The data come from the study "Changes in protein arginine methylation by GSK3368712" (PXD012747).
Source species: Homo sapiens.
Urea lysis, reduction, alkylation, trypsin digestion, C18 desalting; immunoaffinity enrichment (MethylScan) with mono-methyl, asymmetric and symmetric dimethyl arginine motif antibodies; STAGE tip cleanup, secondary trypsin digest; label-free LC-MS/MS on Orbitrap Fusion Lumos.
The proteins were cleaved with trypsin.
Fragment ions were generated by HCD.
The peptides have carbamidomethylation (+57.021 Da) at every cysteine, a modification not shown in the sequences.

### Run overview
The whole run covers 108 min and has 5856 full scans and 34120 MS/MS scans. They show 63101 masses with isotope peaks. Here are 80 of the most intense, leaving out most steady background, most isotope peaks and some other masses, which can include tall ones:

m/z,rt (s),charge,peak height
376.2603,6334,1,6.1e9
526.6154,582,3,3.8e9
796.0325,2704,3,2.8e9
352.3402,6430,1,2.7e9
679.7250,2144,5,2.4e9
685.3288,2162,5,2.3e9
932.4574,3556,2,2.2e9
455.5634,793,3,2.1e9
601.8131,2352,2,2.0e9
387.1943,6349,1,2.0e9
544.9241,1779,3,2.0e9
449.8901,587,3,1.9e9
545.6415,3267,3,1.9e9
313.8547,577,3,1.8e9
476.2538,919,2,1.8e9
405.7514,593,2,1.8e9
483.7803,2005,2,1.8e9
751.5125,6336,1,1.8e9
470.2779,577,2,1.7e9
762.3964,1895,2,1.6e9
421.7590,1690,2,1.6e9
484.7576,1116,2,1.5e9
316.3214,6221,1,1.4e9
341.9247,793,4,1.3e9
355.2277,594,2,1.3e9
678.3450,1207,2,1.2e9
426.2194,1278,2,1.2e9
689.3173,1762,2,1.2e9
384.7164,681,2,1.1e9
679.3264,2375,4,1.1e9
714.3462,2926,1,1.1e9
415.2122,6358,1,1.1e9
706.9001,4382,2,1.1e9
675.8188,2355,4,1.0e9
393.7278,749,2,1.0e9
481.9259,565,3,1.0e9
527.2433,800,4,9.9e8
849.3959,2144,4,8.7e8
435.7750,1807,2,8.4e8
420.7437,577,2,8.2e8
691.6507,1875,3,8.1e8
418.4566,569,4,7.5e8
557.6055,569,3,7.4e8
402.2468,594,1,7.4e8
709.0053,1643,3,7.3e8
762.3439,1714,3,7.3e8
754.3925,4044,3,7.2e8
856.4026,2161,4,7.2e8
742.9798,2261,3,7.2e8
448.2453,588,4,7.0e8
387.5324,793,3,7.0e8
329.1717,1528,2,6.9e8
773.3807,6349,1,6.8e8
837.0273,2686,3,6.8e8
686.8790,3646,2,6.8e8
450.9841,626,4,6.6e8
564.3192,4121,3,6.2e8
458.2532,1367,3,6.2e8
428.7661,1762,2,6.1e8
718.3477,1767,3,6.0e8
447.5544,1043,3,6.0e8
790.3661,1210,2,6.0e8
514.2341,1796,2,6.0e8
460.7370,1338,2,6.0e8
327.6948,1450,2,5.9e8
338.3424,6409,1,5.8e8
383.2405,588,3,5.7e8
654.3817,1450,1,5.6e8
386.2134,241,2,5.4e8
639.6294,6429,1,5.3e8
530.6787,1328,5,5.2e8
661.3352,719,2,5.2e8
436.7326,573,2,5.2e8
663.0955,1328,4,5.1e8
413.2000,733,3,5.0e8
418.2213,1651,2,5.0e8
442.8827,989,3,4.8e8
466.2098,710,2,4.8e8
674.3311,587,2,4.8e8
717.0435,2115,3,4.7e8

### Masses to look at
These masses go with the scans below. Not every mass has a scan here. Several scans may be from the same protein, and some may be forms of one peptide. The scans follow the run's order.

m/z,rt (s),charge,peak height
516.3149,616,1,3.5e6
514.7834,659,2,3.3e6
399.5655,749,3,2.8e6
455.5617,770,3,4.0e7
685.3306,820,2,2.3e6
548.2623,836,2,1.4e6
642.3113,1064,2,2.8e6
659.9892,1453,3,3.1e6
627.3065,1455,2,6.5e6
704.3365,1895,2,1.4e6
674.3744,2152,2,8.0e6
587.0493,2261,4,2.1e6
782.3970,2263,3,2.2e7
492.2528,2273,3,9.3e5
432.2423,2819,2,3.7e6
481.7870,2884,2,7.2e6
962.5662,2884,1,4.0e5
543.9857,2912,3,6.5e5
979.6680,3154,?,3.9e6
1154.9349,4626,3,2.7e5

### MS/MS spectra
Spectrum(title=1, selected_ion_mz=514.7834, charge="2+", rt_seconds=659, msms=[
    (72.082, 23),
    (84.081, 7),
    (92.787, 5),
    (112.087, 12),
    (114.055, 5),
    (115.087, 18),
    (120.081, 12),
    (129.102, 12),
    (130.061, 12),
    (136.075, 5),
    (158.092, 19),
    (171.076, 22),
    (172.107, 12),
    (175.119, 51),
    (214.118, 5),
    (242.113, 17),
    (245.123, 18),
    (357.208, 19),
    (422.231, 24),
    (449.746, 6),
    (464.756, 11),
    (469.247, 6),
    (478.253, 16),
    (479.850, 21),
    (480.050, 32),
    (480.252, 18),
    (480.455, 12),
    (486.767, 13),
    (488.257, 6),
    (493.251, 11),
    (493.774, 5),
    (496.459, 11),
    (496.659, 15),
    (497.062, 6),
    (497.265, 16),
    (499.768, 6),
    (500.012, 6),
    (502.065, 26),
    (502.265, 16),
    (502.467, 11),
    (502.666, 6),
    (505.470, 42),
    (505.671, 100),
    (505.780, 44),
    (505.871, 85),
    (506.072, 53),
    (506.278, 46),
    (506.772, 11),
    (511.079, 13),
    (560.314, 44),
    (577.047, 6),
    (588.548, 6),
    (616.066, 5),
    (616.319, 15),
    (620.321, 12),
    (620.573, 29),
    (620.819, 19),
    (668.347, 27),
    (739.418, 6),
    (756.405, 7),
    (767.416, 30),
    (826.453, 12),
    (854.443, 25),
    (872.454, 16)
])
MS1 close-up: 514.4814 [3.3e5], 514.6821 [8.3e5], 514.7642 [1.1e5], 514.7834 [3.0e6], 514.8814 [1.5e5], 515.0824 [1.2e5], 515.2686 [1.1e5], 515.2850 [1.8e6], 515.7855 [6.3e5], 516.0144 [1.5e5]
Peak labels:
- 175.119: y1
- 560.314: y6
- 114.055: b1
- 171.076: b2
- 242.113: b3
- 469.247: b5
- 668.347: b8
- 767.416: b9
- 854.443: b10
- 158.092: y1-NH3
- 245.123: y2-NH3
- 357.208: y7-NH3++
- 449.746: y10-NH3++
- 214.118: a3
- 739.418: a9
- 826.453: a10
- 505.780: precursor-H2O++
- 72.082: imm V
- 112.087: imm R-NH3
- 506.278: precursor-H2O++ isotope
Candidate sequences:
1. (ac)-AGAGR(me)GAAVSR [99%]
Protein: Coiled-coil domain-containing protein 137 (CCDC137, Q6PK04)

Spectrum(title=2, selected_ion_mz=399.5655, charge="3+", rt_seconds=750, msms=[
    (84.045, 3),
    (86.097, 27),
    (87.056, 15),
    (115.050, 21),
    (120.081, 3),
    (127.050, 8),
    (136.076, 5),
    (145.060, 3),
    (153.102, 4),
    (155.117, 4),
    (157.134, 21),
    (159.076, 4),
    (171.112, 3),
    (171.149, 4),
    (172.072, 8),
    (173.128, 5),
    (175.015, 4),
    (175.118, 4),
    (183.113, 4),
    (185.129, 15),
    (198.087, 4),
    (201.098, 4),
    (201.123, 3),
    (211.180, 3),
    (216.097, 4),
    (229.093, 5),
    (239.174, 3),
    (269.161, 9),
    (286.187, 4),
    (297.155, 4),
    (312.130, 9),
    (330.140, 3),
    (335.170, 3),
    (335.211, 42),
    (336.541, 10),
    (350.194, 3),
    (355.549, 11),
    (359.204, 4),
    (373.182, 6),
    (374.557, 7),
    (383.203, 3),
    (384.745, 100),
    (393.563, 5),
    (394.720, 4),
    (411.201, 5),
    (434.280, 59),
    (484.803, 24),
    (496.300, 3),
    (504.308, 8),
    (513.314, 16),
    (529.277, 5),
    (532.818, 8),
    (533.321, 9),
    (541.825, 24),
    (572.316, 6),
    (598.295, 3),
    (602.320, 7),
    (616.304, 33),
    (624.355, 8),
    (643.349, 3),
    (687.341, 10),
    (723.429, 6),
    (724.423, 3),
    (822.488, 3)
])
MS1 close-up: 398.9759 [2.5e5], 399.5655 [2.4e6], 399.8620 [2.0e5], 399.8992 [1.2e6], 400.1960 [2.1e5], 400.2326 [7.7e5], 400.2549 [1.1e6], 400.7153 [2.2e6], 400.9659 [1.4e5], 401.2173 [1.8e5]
Peak labels:
- 335.211: y6++
- 384.745: y7++
- 434.280: y8++
- 484.803: y9++
- 513.314: y10++
- 541.825: y11++
- 115.050: b2
- 172.072: b3
- 229.093: b4
- 330.140: b5
- 504.308: y10-H2O++
- 532.818: y11-H2O++
- 312.130: b5-H2O
- 411.201: b6-H2O
- 87.056: a2
- 201.098: a4
- 393.563: precursor-H2O+++
- 159.076: int. GT
- 173.128: int. TV-CO
- 183.113: int. TV-H2O
- 198.087: int. GGT-H2O
- 201.123: int. TV
- 216.097: int. GGT
- 533.321: y11-H2O++ isotope
Candidate sequences:
1. GGGGTVVGAPR(me2)GR(me2) [65%]
2. anything else [35%]
Protein: GRB10-interacting GYF protein 2 (GIGYF2, Q6Y7W6), if the peptide is right

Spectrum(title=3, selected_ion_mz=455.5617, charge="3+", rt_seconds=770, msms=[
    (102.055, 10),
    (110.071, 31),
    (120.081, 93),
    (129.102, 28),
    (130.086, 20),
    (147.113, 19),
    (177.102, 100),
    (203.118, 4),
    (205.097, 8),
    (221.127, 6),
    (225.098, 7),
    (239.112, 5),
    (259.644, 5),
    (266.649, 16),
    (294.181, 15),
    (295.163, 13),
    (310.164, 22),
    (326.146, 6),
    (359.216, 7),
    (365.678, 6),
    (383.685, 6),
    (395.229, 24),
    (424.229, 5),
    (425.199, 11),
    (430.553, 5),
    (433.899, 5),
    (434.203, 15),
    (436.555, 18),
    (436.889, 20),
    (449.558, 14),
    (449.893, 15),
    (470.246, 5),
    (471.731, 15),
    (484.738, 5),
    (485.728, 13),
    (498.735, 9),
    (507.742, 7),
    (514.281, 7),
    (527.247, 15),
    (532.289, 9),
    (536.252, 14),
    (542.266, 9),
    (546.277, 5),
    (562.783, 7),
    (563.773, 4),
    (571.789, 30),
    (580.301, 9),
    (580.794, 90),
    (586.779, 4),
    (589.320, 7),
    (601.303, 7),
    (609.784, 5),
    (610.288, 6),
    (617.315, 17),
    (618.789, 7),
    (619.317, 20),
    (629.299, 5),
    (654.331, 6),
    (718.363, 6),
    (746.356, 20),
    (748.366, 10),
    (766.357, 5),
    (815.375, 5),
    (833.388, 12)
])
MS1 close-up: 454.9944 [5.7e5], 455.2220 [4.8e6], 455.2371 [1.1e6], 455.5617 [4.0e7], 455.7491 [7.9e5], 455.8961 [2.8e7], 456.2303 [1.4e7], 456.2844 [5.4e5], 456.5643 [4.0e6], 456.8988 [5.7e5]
Peak labels:
- 147.113: y1
- 294.181: y2
- 395.229: y3
- 532.289: y4
- 266.649: y4++
- 619.317: y5
- 310.164: y5++
- 748.366: y6
- 580.794: y11++
- 654.331: y12++
- 436.555: y12+++
- 205.097: b2
- 546.277: b6
- 617.315: b7
- 746.356: b8
- 833.388: b9
- 485.728: b10++
- 536.252: b11++
- 609.784: b12++
- 129.102: y1-H2O
- 130.086: y1-NH3
- 514.281: y4-H2O
- 601.303: y5-H2O
- 365.678: y6-H2O++
- 571.789: y11-H2O++
- 815.375: b9-H2O
- 527.247: b11-H2O++
- 177.102: a2
- 589.320: a7
- 718.363: a8
- 449.558: precursor-H2O+++
- 225.098: int. SH
- 239.112: int. HT
- 326.146: int. SHT
- 102.055: imm E
- 110.071: imm H
- 120.081: imm F
- 436.889: y12+++ isotope
- 449.893: precursor-H2O+++ isotope
- 610.288: b12++ isotope
Candidate sequences:
1. GFGR(me)GGAESHTFK [99%]
Protein: Cysteine-rich protein 1 (CRIP1, P50238)

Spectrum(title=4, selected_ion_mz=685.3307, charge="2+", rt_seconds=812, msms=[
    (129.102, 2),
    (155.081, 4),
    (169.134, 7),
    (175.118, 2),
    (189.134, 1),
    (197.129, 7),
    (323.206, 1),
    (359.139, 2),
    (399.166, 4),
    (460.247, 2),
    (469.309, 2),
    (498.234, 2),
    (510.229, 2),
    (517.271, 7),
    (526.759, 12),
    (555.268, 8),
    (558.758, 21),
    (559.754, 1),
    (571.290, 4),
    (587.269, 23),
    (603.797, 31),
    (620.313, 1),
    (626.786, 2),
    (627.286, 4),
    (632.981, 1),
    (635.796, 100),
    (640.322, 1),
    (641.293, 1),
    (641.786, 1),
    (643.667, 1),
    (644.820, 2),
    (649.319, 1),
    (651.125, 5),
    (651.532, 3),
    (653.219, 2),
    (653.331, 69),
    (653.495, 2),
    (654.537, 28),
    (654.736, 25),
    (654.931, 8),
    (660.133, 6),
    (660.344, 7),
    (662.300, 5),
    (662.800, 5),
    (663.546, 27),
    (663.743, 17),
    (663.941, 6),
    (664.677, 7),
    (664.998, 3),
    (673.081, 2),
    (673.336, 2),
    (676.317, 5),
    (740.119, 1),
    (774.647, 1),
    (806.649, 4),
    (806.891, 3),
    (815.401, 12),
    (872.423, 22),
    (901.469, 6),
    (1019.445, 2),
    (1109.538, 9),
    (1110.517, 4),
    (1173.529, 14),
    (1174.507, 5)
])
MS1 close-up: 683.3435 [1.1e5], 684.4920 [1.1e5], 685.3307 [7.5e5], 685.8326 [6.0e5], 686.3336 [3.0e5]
Peak labels:
- 189.134: y1
- 460.247: y4
- 517.271: y5
- 815.401: y8
- 872.423: y9
- 1019.445: y10
- 510.229: y10++
- 558.758: y11++
- 1173.529: y12
- 587.269: y12++
- 635.796: y13++
- 197.129: b2
- 498.234: b5
- 555.268: b6
- 526.759: y11-CH4SO++
- 1109.538: y12-CH4SO
- 603.797: y13-CH4SO++
- 626.786: y13-H2O++
- 627.286: y13-NH3++
- 169.134: a2
- 653.331: precursor-CH4SO++
- 676.317: precursor-H2O++
- 155.081: int. PG
- 359.139: int. GPM(ox)G
- 399.166: int. PGPM(ox)
Candidate sequences:
1. VPGPM(ox)GPNSGPSSR(me) [99%]
Protein: Decreased expression in renal and prostate cancer protein (DERPC, P0CG12)

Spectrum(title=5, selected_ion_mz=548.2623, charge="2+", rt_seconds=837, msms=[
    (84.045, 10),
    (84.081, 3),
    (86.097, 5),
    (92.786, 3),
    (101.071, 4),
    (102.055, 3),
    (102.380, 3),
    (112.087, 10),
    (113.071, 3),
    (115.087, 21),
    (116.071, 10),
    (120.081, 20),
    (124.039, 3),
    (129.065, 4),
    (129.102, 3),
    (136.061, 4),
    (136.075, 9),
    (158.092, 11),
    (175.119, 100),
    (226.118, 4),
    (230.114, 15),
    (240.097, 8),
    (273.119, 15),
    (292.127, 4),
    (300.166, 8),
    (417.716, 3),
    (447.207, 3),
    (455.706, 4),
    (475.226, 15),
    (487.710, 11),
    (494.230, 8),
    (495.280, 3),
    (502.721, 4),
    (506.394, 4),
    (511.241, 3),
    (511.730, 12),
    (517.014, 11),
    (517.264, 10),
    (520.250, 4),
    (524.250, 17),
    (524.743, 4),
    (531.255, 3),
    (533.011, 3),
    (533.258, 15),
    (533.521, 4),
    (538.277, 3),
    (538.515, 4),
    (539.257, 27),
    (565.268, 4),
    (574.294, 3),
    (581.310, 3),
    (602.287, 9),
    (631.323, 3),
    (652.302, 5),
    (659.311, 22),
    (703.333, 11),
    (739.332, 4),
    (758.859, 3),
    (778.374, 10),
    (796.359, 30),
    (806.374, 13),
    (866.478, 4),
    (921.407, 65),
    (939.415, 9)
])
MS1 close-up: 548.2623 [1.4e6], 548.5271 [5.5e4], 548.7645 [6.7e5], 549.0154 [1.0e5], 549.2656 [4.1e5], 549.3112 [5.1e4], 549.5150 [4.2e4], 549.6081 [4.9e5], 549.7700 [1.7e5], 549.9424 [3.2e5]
Peak labels:
- 175.119: y1
- 494.230: y4
- 565.268: y5
- 652.302: y6
- 739.332: y7
- 796.359: y8
- 300.166: b2
- 531.255: b5
- 602.287: b6
- 659.311: b7
- 806.374: b8
- 921.407: b9
- 158.092: y1-NH3
- 273.119: y2-NH3
- 475.226: y9-NH3++
- 102.055: a1
- 574.294: a6
- 539.257: precursor-H2O++
- 101.071: int. AG-CO
- 129.065: int. AG
- 112.087: imm R-NH3
- 120.081: imm F
Candidate sequences:
1. (ac)-SR(me)GSSAGFDR [99%]
Protein: Proteasome subunit alpha type-6 (PSMA6, P60900)

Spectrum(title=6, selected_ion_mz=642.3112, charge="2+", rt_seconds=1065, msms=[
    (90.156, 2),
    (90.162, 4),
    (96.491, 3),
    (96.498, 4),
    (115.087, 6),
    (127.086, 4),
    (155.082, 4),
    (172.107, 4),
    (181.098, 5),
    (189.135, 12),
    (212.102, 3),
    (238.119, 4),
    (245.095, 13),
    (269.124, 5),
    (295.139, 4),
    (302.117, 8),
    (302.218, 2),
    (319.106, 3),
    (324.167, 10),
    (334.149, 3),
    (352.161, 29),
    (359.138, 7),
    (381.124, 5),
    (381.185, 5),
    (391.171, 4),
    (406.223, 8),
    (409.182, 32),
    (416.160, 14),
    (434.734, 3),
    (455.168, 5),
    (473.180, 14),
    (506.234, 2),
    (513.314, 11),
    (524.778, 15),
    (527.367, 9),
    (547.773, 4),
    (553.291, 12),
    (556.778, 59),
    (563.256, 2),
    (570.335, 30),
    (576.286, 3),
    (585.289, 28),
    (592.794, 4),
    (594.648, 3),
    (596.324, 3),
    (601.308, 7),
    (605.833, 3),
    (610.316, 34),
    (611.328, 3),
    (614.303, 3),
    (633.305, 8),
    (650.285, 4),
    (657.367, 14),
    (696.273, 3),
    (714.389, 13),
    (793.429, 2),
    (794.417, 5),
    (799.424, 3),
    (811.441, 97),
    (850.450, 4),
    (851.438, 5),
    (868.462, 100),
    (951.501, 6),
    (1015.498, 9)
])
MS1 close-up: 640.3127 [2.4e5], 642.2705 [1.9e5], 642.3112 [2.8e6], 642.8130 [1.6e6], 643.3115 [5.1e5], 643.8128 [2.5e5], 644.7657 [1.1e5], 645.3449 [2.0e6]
Peak labels:
- 189.135: y1
- 302.218: y2
- 513.314: y4
- 570.335: y5
- 657.367: y6
- 714.389: y7
- 811.441: y8
- 406.223: y8++
- 868.462: y9
- 434.734: y9++
- 1015.498: y10
- 556.778: y11++
- 585.289: y12++
- 269.124: b4
- 416.160: b5
- 473.180: b6
- 172.107: y1-NH3
- 793.429: y8-H2O
- 794.417: y8-NH3
- 850.450: y9-H2O
- 851.438: y9-NH3
- 951.501: y10-CH4SO
- 524.778: y11-CH4SO++
- 547.773: y11-H2O++
- 553.291: y12-CH4SO++
- 576.286: y12-H2O++
- 352.161: b5-CH4SO
- 409.182: b6-CH4SO
- 455.168: b6-H2O
- 506.234: b7-CH4SO
- 563.256: b8-CH4SO
- 650.285: b9-CH4SO
- 696.273: b9-H2O
- 610.316: precursor-CH4SO++
- 633.305: precursor-H2O++
- 127.086: int. GP-CO
- 155.082: int. GP
- 212.102: int. PN
- 245.095: int. PM(ox)
- 302.117: int. GPM(ox)
- 359.138: int. GGPM(ox)
Candidate sequences:
1. GGGPM(ox)GPGSGPNLR(me) [99%]
Protein: Decreased expression in renal and prostate cancer protein (DERPC, P0CG12)

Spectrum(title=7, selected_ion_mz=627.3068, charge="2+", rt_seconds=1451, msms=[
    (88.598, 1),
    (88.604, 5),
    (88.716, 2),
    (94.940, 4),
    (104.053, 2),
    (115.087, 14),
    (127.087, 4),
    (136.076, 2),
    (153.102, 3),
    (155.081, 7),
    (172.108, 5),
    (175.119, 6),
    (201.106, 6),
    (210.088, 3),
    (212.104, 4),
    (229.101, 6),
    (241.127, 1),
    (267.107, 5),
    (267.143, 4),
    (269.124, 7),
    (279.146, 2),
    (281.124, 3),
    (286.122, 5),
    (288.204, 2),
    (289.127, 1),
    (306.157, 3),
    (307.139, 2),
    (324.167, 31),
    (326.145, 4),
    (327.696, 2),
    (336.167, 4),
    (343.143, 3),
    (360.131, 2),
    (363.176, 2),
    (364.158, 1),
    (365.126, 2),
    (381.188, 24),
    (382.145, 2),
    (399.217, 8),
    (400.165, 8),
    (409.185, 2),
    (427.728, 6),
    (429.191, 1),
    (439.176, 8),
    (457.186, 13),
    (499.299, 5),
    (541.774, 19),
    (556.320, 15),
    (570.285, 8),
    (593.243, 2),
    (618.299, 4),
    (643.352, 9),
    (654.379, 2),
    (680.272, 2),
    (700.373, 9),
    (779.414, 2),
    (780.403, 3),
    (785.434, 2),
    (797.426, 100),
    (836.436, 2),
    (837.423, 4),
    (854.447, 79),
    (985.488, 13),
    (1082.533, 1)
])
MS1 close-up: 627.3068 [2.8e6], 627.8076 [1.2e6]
Compared with scan 6, the neutral mass is about 30.01 Da lighter. The peaks in common include scan 6's b4. Moved by the same mass, divided by the ion's charge: scan 6's y10 to 985.488, y11++ to 541.774, y12++ to 570.285.
Peak labels:
- 175.119: y1
- 288.204: y2
- 499.299: y4
- 556.320: y5
- 643.352: y6
- 700.373: y7
- 797.426: y8
- 399.217: y8++
- 854.447: y9
- 427.728: y9++
- 985.488: y10
- 1082.533: y11
- 541.774: y11++
- 570.285: y12++
- 269.124: b4
- 400.165: b5
- 457.186: b6
- 779.414: y8-H2O
- 780.403: y8-NH3
- 836.436: y9-H2O
- 837.423: y9-NH3
- 439.176: b6-H2O
- 429.191: a6
- 618.299: precursor-H2O++
- 127.087: int. GP-CO
- 155.081: int. GP
- 201.106: int. PM-CO
- 212.104: int. PN
- 229.101: int. PM
- 286.122: int. GPM
- 343.143: int. GGPM
- 104.053: imm M
Candidate sequences:
1. GGGPMGPGSGPNLR [99%]
Protein: Decreased expression in renal and prostate cancer protein (DERPC, P0CG12)

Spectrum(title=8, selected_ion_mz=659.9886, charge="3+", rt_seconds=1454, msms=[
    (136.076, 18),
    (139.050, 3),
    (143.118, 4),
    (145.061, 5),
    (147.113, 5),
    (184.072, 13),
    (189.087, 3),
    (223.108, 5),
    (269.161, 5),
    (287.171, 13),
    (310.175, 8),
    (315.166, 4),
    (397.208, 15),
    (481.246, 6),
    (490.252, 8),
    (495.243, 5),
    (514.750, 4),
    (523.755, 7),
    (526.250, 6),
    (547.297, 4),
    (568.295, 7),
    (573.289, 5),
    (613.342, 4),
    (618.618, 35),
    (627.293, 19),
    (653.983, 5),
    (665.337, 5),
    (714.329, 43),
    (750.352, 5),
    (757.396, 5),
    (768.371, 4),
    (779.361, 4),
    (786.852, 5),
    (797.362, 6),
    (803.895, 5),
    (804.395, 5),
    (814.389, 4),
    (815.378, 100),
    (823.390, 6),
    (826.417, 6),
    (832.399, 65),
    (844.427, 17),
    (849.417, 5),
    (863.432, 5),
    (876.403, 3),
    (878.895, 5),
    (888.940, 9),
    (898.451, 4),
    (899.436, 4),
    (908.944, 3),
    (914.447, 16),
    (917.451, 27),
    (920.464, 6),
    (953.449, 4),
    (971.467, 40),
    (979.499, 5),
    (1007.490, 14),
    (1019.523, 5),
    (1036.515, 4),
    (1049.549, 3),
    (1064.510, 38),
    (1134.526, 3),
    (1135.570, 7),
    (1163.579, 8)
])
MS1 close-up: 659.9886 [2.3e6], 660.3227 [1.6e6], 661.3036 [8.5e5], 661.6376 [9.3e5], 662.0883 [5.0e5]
Peak labels:
- 147.113: y1
- 310.175: y2
- 397.208: y3
- 526.250: y4
- 627.293: y5
- 714.329: y6
- 815.378: y7
- 914.447: y8
- 971.467: y9
- 1134.526: y10
- 768.371: y14++
- 803.895: y15++
- 832.399: y16++
- 888.940: y17++
- 917.451: y18++
- 145.061: b2
- 315.166: b4
- 613.342: b7
- 757.396: b9
- 844.427: b10
- 1007.490: b11
- 1064.510: b12
- 1163.579: b13
- 797.362: y7-H2O
- 953.449: y9-H2O
- 823.390: y16-H2O++
- 908.944: y18-NH3++
- 184.072: b3-H2O
- 826.417: b10-H2O
- 495.243: b11-H2O++
- 523.755: b12-H2O++
- 573.289: b13-H2O++
- 287.171: a4
- 979.499: a11
- 1036.515: a12
- 653.983: precursor-H2O+++
- 189.087: int. TS
- 136.076: imm Y
- 804.395: y15++ isotope
Candidate sequences:
1. GSGLGAR(me)GSSYGVTSTESYK [99%]
Protein: RNA-binding protein 10 (RBM10, P98175)

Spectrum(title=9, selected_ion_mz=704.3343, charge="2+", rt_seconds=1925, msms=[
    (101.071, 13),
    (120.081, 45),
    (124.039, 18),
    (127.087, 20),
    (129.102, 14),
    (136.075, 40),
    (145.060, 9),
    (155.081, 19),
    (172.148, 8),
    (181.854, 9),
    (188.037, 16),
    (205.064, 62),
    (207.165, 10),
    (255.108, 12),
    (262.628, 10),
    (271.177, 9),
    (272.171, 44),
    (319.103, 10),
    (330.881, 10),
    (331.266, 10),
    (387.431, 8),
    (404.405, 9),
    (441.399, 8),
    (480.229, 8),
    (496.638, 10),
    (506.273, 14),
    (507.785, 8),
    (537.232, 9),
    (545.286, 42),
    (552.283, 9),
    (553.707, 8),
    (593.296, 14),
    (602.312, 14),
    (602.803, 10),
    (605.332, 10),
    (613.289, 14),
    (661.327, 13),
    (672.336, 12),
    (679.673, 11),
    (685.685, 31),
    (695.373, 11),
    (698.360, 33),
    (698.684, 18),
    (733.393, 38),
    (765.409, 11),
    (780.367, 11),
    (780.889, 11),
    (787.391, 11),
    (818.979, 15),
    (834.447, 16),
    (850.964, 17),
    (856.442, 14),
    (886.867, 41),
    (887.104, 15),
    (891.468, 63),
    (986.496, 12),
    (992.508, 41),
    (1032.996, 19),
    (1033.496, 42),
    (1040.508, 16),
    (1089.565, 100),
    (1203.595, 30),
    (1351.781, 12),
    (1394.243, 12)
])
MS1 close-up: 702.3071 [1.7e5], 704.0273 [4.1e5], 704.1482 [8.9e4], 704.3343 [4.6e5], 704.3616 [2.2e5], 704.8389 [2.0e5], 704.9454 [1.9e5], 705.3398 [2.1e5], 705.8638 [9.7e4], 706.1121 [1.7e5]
Peak labels:
- 272.171: y2
- 506.273: y4
- 605.332: y5
- 733.393: y7
- 834.447: y8
- 891.468: y9
- 992.508: y10
- 1089.565: y11
- 545.286: y11++
- 1203.595: y12
- 602.312: y12++
- 205.064: b2
- 319.103: b3
- 593.296: y12-H2O++
- 255.108: b3-CH4SO
- 672.336: precursor-CH4SO++
- 120.081: imm F
Candidate sequences:
1. GM(ox)NPTGTGAVSFPR [99%]
Protein: Decreased expression in renal and prostate cancer protein (DERPC, P0CG12)

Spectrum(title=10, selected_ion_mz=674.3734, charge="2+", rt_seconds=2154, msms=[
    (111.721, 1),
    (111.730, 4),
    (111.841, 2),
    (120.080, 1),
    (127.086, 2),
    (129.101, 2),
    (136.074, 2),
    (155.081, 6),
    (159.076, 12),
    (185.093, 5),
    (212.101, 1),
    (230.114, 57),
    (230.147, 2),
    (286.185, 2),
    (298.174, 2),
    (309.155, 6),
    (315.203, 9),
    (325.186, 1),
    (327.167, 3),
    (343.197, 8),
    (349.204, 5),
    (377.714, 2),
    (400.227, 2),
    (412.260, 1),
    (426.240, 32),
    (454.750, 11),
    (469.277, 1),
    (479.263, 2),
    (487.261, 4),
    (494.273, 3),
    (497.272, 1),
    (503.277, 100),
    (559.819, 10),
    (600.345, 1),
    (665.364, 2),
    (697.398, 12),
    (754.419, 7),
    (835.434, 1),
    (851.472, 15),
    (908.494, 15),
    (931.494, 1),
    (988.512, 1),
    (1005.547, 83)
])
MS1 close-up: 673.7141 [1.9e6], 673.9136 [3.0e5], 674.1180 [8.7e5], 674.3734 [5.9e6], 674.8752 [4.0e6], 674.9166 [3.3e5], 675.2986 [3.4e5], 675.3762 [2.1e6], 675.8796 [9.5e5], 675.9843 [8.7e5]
Peak labels:
- 286.185: y2
- 400.227: y3
- 487.261: y4
- 600.345: y5
- 697.398: y6
- 754.419: y7
- 377.714: y7++
- 851.472: y8
- 426.240: y8++
- 908.494: y9
- 454.750: y9++
- 1005.547: y10
- 503.277: y10++
- 559.819: y11++
- 159.076: b2
- 230.114: b3
- 343.197: b4
- 497.272: b6
- 988.512: y10-NH3
- 494.273: y10-H2O++
- 212.101: b3-H2O
- 325.186: b4-H2O
- 479.263: b6-H2O
- 315.203: a4
- 469.277: a6
- 665.364: precursor-H2O++
- 127.086: int. PG-CO
- 155.081: int. PG
- 298.174: int. PLS
- 309.155: int. PGPG
Candidate sequences:
1. TGALPGPGPLSNPR(me) [99%]
Protein: Decreased expression in renal and prostate cancer protein (DERPC, P0CG12)

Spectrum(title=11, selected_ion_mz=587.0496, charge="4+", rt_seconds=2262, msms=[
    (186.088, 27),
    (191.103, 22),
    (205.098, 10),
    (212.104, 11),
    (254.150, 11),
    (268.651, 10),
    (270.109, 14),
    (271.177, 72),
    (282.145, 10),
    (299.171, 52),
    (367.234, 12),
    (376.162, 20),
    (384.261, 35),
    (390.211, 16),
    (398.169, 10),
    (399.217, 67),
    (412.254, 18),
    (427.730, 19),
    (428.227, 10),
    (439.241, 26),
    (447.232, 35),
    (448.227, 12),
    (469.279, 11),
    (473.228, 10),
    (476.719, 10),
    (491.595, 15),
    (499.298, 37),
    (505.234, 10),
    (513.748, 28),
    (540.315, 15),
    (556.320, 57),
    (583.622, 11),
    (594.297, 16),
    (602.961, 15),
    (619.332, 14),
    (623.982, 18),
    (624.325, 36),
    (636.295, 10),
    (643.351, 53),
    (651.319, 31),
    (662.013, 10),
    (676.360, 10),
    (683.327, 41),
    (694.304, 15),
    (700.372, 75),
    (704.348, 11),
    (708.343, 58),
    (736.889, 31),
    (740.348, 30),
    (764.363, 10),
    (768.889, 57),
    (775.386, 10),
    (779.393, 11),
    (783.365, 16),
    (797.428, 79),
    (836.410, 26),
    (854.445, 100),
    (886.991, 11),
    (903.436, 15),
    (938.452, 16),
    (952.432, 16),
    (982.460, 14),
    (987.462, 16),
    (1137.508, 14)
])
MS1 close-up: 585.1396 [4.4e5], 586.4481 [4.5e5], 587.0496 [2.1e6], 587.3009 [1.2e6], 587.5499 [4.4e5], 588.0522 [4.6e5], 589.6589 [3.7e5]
Relative to scan 7, this peptide measures about 1091.57 Da heavier. The peaks in common include scan 7's y4, y5, y6, y7, y8, y8++, y9 and y9++.
Peak labels:
- 499.298: y4
- 556.320: y5
- 643.351: y6
- 700.372: y7
- 797.428: y8
- 399.217: y8++
- 854.445: y9
- 427.730: y9++
- 768.889: y16++
- 583.622: y18+++
- 903.436: y19++
- 186.088: b3
- 299.171: b4
- 412.254: b5
- 469.279: b6
- 540.315: b7
- 624.325: b15++
- 271.177: y2-NH3
- 390.211: y8-H2O++
- 736.889: y16-CH4SO++
- 384.261: a5
- 212.104: int. PN
- 270.109: int. GPD
- 439.241: int. PR(me)GGG
- 594.297: int. PDPR(me)GG
Candidate sequences:
1. AGGLLGAGPDPR(me)GGGPM(ox)GPGSGPNLR [99%]
Protein: Decreased expression in renal and prostate cancer protein (DERPC, P0CG12)

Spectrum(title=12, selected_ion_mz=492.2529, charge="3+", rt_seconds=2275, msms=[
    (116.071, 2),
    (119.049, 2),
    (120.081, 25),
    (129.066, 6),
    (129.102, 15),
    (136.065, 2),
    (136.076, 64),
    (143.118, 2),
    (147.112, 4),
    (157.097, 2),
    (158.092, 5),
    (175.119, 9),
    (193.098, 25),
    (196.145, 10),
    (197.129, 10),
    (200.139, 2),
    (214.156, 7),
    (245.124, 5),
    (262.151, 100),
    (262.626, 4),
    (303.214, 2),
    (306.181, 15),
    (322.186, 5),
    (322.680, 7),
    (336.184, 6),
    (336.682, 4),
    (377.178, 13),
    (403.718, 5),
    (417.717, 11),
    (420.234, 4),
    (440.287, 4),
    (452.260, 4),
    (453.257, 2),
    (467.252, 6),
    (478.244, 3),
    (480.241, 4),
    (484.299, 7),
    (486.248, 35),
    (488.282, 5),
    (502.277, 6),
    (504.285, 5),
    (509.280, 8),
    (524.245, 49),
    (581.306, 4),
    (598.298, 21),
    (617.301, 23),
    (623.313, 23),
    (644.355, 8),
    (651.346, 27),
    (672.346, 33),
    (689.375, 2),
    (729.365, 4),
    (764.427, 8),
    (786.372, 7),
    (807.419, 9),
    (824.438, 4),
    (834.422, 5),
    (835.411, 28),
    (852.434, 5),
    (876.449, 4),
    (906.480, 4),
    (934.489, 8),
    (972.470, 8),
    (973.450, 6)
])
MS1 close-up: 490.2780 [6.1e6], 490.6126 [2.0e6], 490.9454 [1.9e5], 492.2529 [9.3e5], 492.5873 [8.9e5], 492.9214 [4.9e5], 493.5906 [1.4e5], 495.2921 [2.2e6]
Peak labels:
- 175.119: y1
- 262.151: y2
- 377.178: y3
- 524.245: y4
- 262.626: y4++
- 623.313: y5
- 786.372: y6
- 617.301: y10++
- 689.375: b6
- 852.434: b7
- 158.092: y1-NH3
- 245.124: y2-NH3
- 452.260: b4-NH3
- 509.280: b5-NH3
- 672.346: b6-NH3
- 336.184: b6-H2O++
- 336.682: b6-NH3++
- 834.422: b7-H2O
- 835.411: b7-NH3
- 417.717: b7-H2O++
- 934.489: b8-NH3
- 467.252: b8-H2O++
- 598.298: b10-H2O++
- 214.156: a2
- 824.438: a7
- 486.248: precursor-H2O+++
- 120.081: imm F
- 136.076: imm Y
Candidate sequences:
1. QIGR(me)GYYVFDSR [99%]
Protein: Ataxin-7 (ATXN7, O15265)

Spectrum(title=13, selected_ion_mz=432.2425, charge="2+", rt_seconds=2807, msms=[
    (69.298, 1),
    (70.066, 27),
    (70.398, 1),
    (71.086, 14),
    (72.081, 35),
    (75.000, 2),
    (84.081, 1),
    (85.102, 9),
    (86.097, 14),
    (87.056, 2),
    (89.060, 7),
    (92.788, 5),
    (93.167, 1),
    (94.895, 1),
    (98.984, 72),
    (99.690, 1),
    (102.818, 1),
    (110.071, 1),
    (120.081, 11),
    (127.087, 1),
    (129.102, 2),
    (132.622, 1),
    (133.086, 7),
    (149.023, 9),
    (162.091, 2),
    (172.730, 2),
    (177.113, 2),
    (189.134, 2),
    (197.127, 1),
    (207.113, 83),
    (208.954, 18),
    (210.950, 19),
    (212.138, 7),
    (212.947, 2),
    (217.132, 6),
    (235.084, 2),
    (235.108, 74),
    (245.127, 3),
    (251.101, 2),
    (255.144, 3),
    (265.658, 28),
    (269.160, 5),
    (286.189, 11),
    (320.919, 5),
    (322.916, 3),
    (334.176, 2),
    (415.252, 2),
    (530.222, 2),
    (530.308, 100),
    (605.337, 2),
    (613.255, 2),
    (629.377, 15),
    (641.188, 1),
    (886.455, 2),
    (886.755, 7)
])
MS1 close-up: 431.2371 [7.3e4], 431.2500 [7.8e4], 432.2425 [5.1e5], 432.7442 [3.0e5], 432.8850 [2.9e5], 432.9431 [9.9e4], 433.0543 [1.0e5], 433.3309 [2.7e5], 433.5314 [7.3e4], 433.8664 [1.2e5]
Peak labels:
- 189.134: y1
- 286.189: y2
- 530.308: y4
- 265.658: y4++
- 629.377: y5
- 235.108: b2
- 334.176: b3
- 269.160: y2-NH3
- 207.113: a2
- 197.127: int. VP
- 217.132: int. PF-CO
- 245.127: int. PF
- 70.066: imm P
- 72.081: imm V
- 120.081: imm F
Candidate sequences:
1. SFVPFPR(me) [80%]
2. anything else [20%]
Protein: Decreased expression in renal and prostate cancer protein (DERPC, P0CG12), if the peptide is right

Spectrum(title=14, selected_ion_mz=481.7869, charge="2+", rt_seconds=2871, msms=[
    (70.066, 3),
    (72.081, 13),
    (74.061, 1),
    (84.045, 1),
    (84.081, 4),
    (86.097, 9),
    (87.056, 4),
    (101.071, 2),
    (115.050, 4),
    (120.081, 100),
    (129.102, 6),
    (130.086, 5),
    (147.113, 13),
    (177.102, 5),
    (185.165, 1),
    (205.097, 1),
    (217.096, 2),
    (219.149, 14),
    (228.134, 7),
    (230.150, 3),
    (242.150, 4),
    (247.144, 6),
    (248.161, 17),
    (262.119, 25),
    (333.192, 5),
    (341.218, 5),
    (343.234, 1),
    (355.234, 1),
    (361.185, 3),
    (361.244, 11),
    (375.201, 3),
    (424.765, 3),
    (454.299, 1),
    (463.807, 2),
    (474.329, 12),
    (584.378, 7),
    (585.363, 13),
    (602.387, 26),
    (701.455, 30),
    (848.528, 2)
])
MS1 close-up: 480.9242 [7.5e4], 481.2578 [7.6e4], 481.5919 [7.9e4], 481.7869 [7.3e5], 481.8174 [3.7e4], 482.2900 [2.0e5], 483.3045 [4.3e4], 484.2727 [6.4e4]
Peak labels:
- 147.113: y1
- 248.161: y2
- 361.244: y3
- 474.329: y4
- 602.387: y5
- 701.455: y6
- 848.528: y7
- 424.765: y7++
- 115.050: b2
- 262.119: b3
- 361.185: b4
- 129.102: y1-H2O
- 130.086: y1-NH3
- 230.150: y2-H2O
- 343.234: y3-H2O
- 584.378: y5-H2O
- 585.363: y5-NH3
- 87.056: a2
- 333.192: a4
- 177.102: int. GF-CO
- 205.097: int. GF
- 219.149: int. FV-CO
- 228.134: int. VQ
- 242.150: int. QI
- 247.144: int. FV
- 341.218: int. VQI
- 355.234: int. QIL
- 375.201: int. FVQ
- 454.299: int. VQIL
- 72.081: imm V
- 74.061: imm T
- 84.045: imm Q-NH3
- 84.081: imm K-NH3
- 86.097: imm L/I
- 101.071: imm Q
- 120.081: imm F
Candidate sequences:
1. GGFVQILTK [99%]
Protein: Zinc finger protein 407 (ZNF407, Q9C0G0)

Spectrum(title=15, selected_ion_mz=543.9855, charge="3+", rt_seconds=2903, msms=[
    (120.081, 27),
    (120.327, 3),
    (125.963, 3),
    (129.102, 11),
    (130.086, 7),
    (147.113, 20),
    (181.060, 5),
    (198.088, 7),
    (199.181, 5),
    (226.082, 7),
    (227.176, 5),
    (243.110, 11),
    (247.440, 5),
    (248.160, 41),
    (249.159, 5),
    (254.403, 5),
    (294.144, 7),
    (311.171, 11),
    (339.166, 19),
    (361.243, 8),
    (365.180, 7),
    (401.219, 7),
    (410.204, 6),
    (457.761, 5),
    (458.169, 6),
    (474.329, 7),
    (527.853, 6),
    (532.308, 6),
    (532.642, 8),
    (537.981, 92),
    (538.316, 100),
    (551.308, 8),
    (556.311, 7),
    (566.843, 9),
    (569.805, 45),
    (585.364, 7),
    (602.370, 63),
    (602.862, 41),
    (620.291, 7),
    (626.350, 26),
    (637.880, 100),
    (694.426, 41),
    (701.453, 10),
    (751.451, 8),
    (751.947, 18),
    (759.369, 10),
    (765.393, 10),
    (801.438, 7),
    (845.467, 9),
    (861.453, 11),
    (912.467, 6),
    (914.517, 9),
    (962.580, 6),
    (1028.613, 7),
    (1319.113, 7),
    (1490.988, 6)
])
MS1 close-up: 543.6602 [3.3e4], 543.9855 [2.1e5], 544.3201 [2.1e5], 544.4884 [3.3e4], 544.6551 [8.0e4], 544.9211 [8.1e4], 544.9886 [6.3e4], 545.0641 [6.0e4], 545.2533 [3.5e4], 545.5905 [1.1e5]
Relative to scan 14, the neutral mass is about 667.38 Da heavier. The peaks in common include that scan's y1, y2, y3, y4 and y6.
Peak labels:
- 147.113: y1
- 248.160: y2
- 361.243: y3
- 474.329: y4
- 701.453: y6
- 962.580: y9
- 566.843: y10++
- 602.370: y11++
- 637.880: y12++
- 694.426: y13++
- 751.451: y14++
- 243.110: b2
- 129.102: y1-H2O
- 130.086: y1-NH3
- 585.364: y5-NH3
- 226.082: b2-NH3
- 339.166: b3-NH3
- 410.204: b4-NH3
- 765.393: b8-NH3
- 912.467: b9-NH3
- 569.805: b11-H2O++
- 626.350: b12-H2O++
- 537.981: precursor-H2O+++
- 538.316: precursor-NH3+++
- 199.181: int. IL-CO
- 227.176: int. IL
- 120.081: imm F
Candidate sequences:
1. QNLAAR(me)GGFVQILTK [99%]
Protein: Zinc finger protein 407 (ZNF407, Q9C0G0)

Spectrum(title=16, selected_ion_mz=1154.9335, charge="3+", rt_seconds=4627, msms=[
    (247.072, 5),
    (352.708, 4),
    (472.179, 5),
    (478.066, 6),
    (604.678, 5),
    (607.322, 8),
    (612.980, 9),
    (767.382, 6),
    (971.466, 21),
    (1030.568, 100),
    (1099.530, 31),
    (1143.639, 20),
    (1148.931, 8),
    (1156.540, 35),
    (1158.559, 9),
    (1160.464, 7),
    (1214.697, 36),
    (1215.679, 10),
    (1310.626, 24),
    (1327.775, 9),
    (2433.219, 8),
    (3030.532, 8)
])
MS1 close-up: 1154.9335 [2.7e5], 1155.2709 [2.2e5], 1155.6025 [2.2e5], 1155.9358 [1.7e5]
Peak labels:
- 1030.568: y9
- 1143.639: y10
- 1214.697: y11
- 1327.775: y12
- 767.382: b8
- 971.466: b10
- 1099.530: b12
- 1156.540: b13
- 1310.626: b15
- 2433.219: b27
- 1148.931: precursor-H2O+++
Candidate sequences:
1. (pyro)-QTVNR(me)GGGGFGAGPGPGGLQSGQTIALPAQGLIEFR [90%]
Protein: Transcriptional regulator protein Pur-beta (PURB, Q96QR8)

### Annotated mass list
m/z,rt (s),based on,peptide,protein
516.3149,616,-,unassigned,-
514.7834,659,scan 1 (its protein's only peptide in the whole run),(ac)-AGAGR(me)GAAVSR,CCDC137 (rests on one peptide)
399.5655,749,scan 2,GGGGTVVGAPR(me2)GR(me2) (uncertain),"GIGYF2, if the peptide is right"
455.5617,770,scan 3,GFGR(me)GGAESHTFK,CRIP1
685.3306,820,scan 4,VPGPM(ox)GPNSGPSSR(me),DERPC
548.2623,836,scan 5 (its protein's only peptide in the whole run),(ac)-SR(me)GSSAGFDR,PSMA6 (rests on one peptide)
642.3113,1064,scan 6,GGGPM(ox)GPGSGPNLR(me),DERPC
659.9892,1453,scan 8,GSGLGAR(me)GSSYGVTSTESYK,RBM10
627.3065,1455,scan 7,GGGPMGPGSGPNLR,DERPC
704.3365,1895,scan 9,GM(ox)NPTGTGAVSFPR,DERPC
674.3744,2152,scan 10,TGALPGPGPLSNPR(me),DERPC
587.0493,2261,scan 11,AGGLLGAGPDPR(me)GGGPM(ox)GPGSGPNLR,DERPC
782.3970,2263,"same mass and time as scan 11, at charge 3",AGGLLGAGPDPR(me)GGGPM(ox)GPGSGPNLR,DERPC
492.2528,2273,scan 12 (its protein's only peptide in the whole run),QIGR(me)GYYVFDSR,ATXN7 (rests on one peptide)
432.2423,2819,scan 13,SFVPFPR(me) (uncertain),"DERPC, if the peptide is right"
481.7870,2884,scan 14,GGFVQILTK,ZNF407
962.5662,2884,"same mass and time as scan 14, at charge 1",GGFVQILTK,ZNF407
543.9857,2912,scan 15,QNLAAR(me)GGFVQILTK,ZNF407
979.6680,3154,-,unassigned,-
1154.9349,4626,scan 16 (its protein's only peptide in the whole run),(pyro)-QTVNR(me)GGGGFGAGPGPGGLQSGQTIALPAQGLIEFR,PURB (rests on one peptide)

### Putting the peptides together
- Scans 4, 6, 7, 9, 10 and 11: 5 peptides of Decreased expression in renal and prostate cancer protein (DERPC, P0CG12). These scans cover residues 101-114, 133-146, 161-186 and 309-322 of its 524 residues. Scan 13 may belong here too.
- Scans 14 and 15: 2 peptides of Zinc finger protein 407 (ZNF407, Q9C0G0). These scans cover residues 272-286 of its 2248 residues.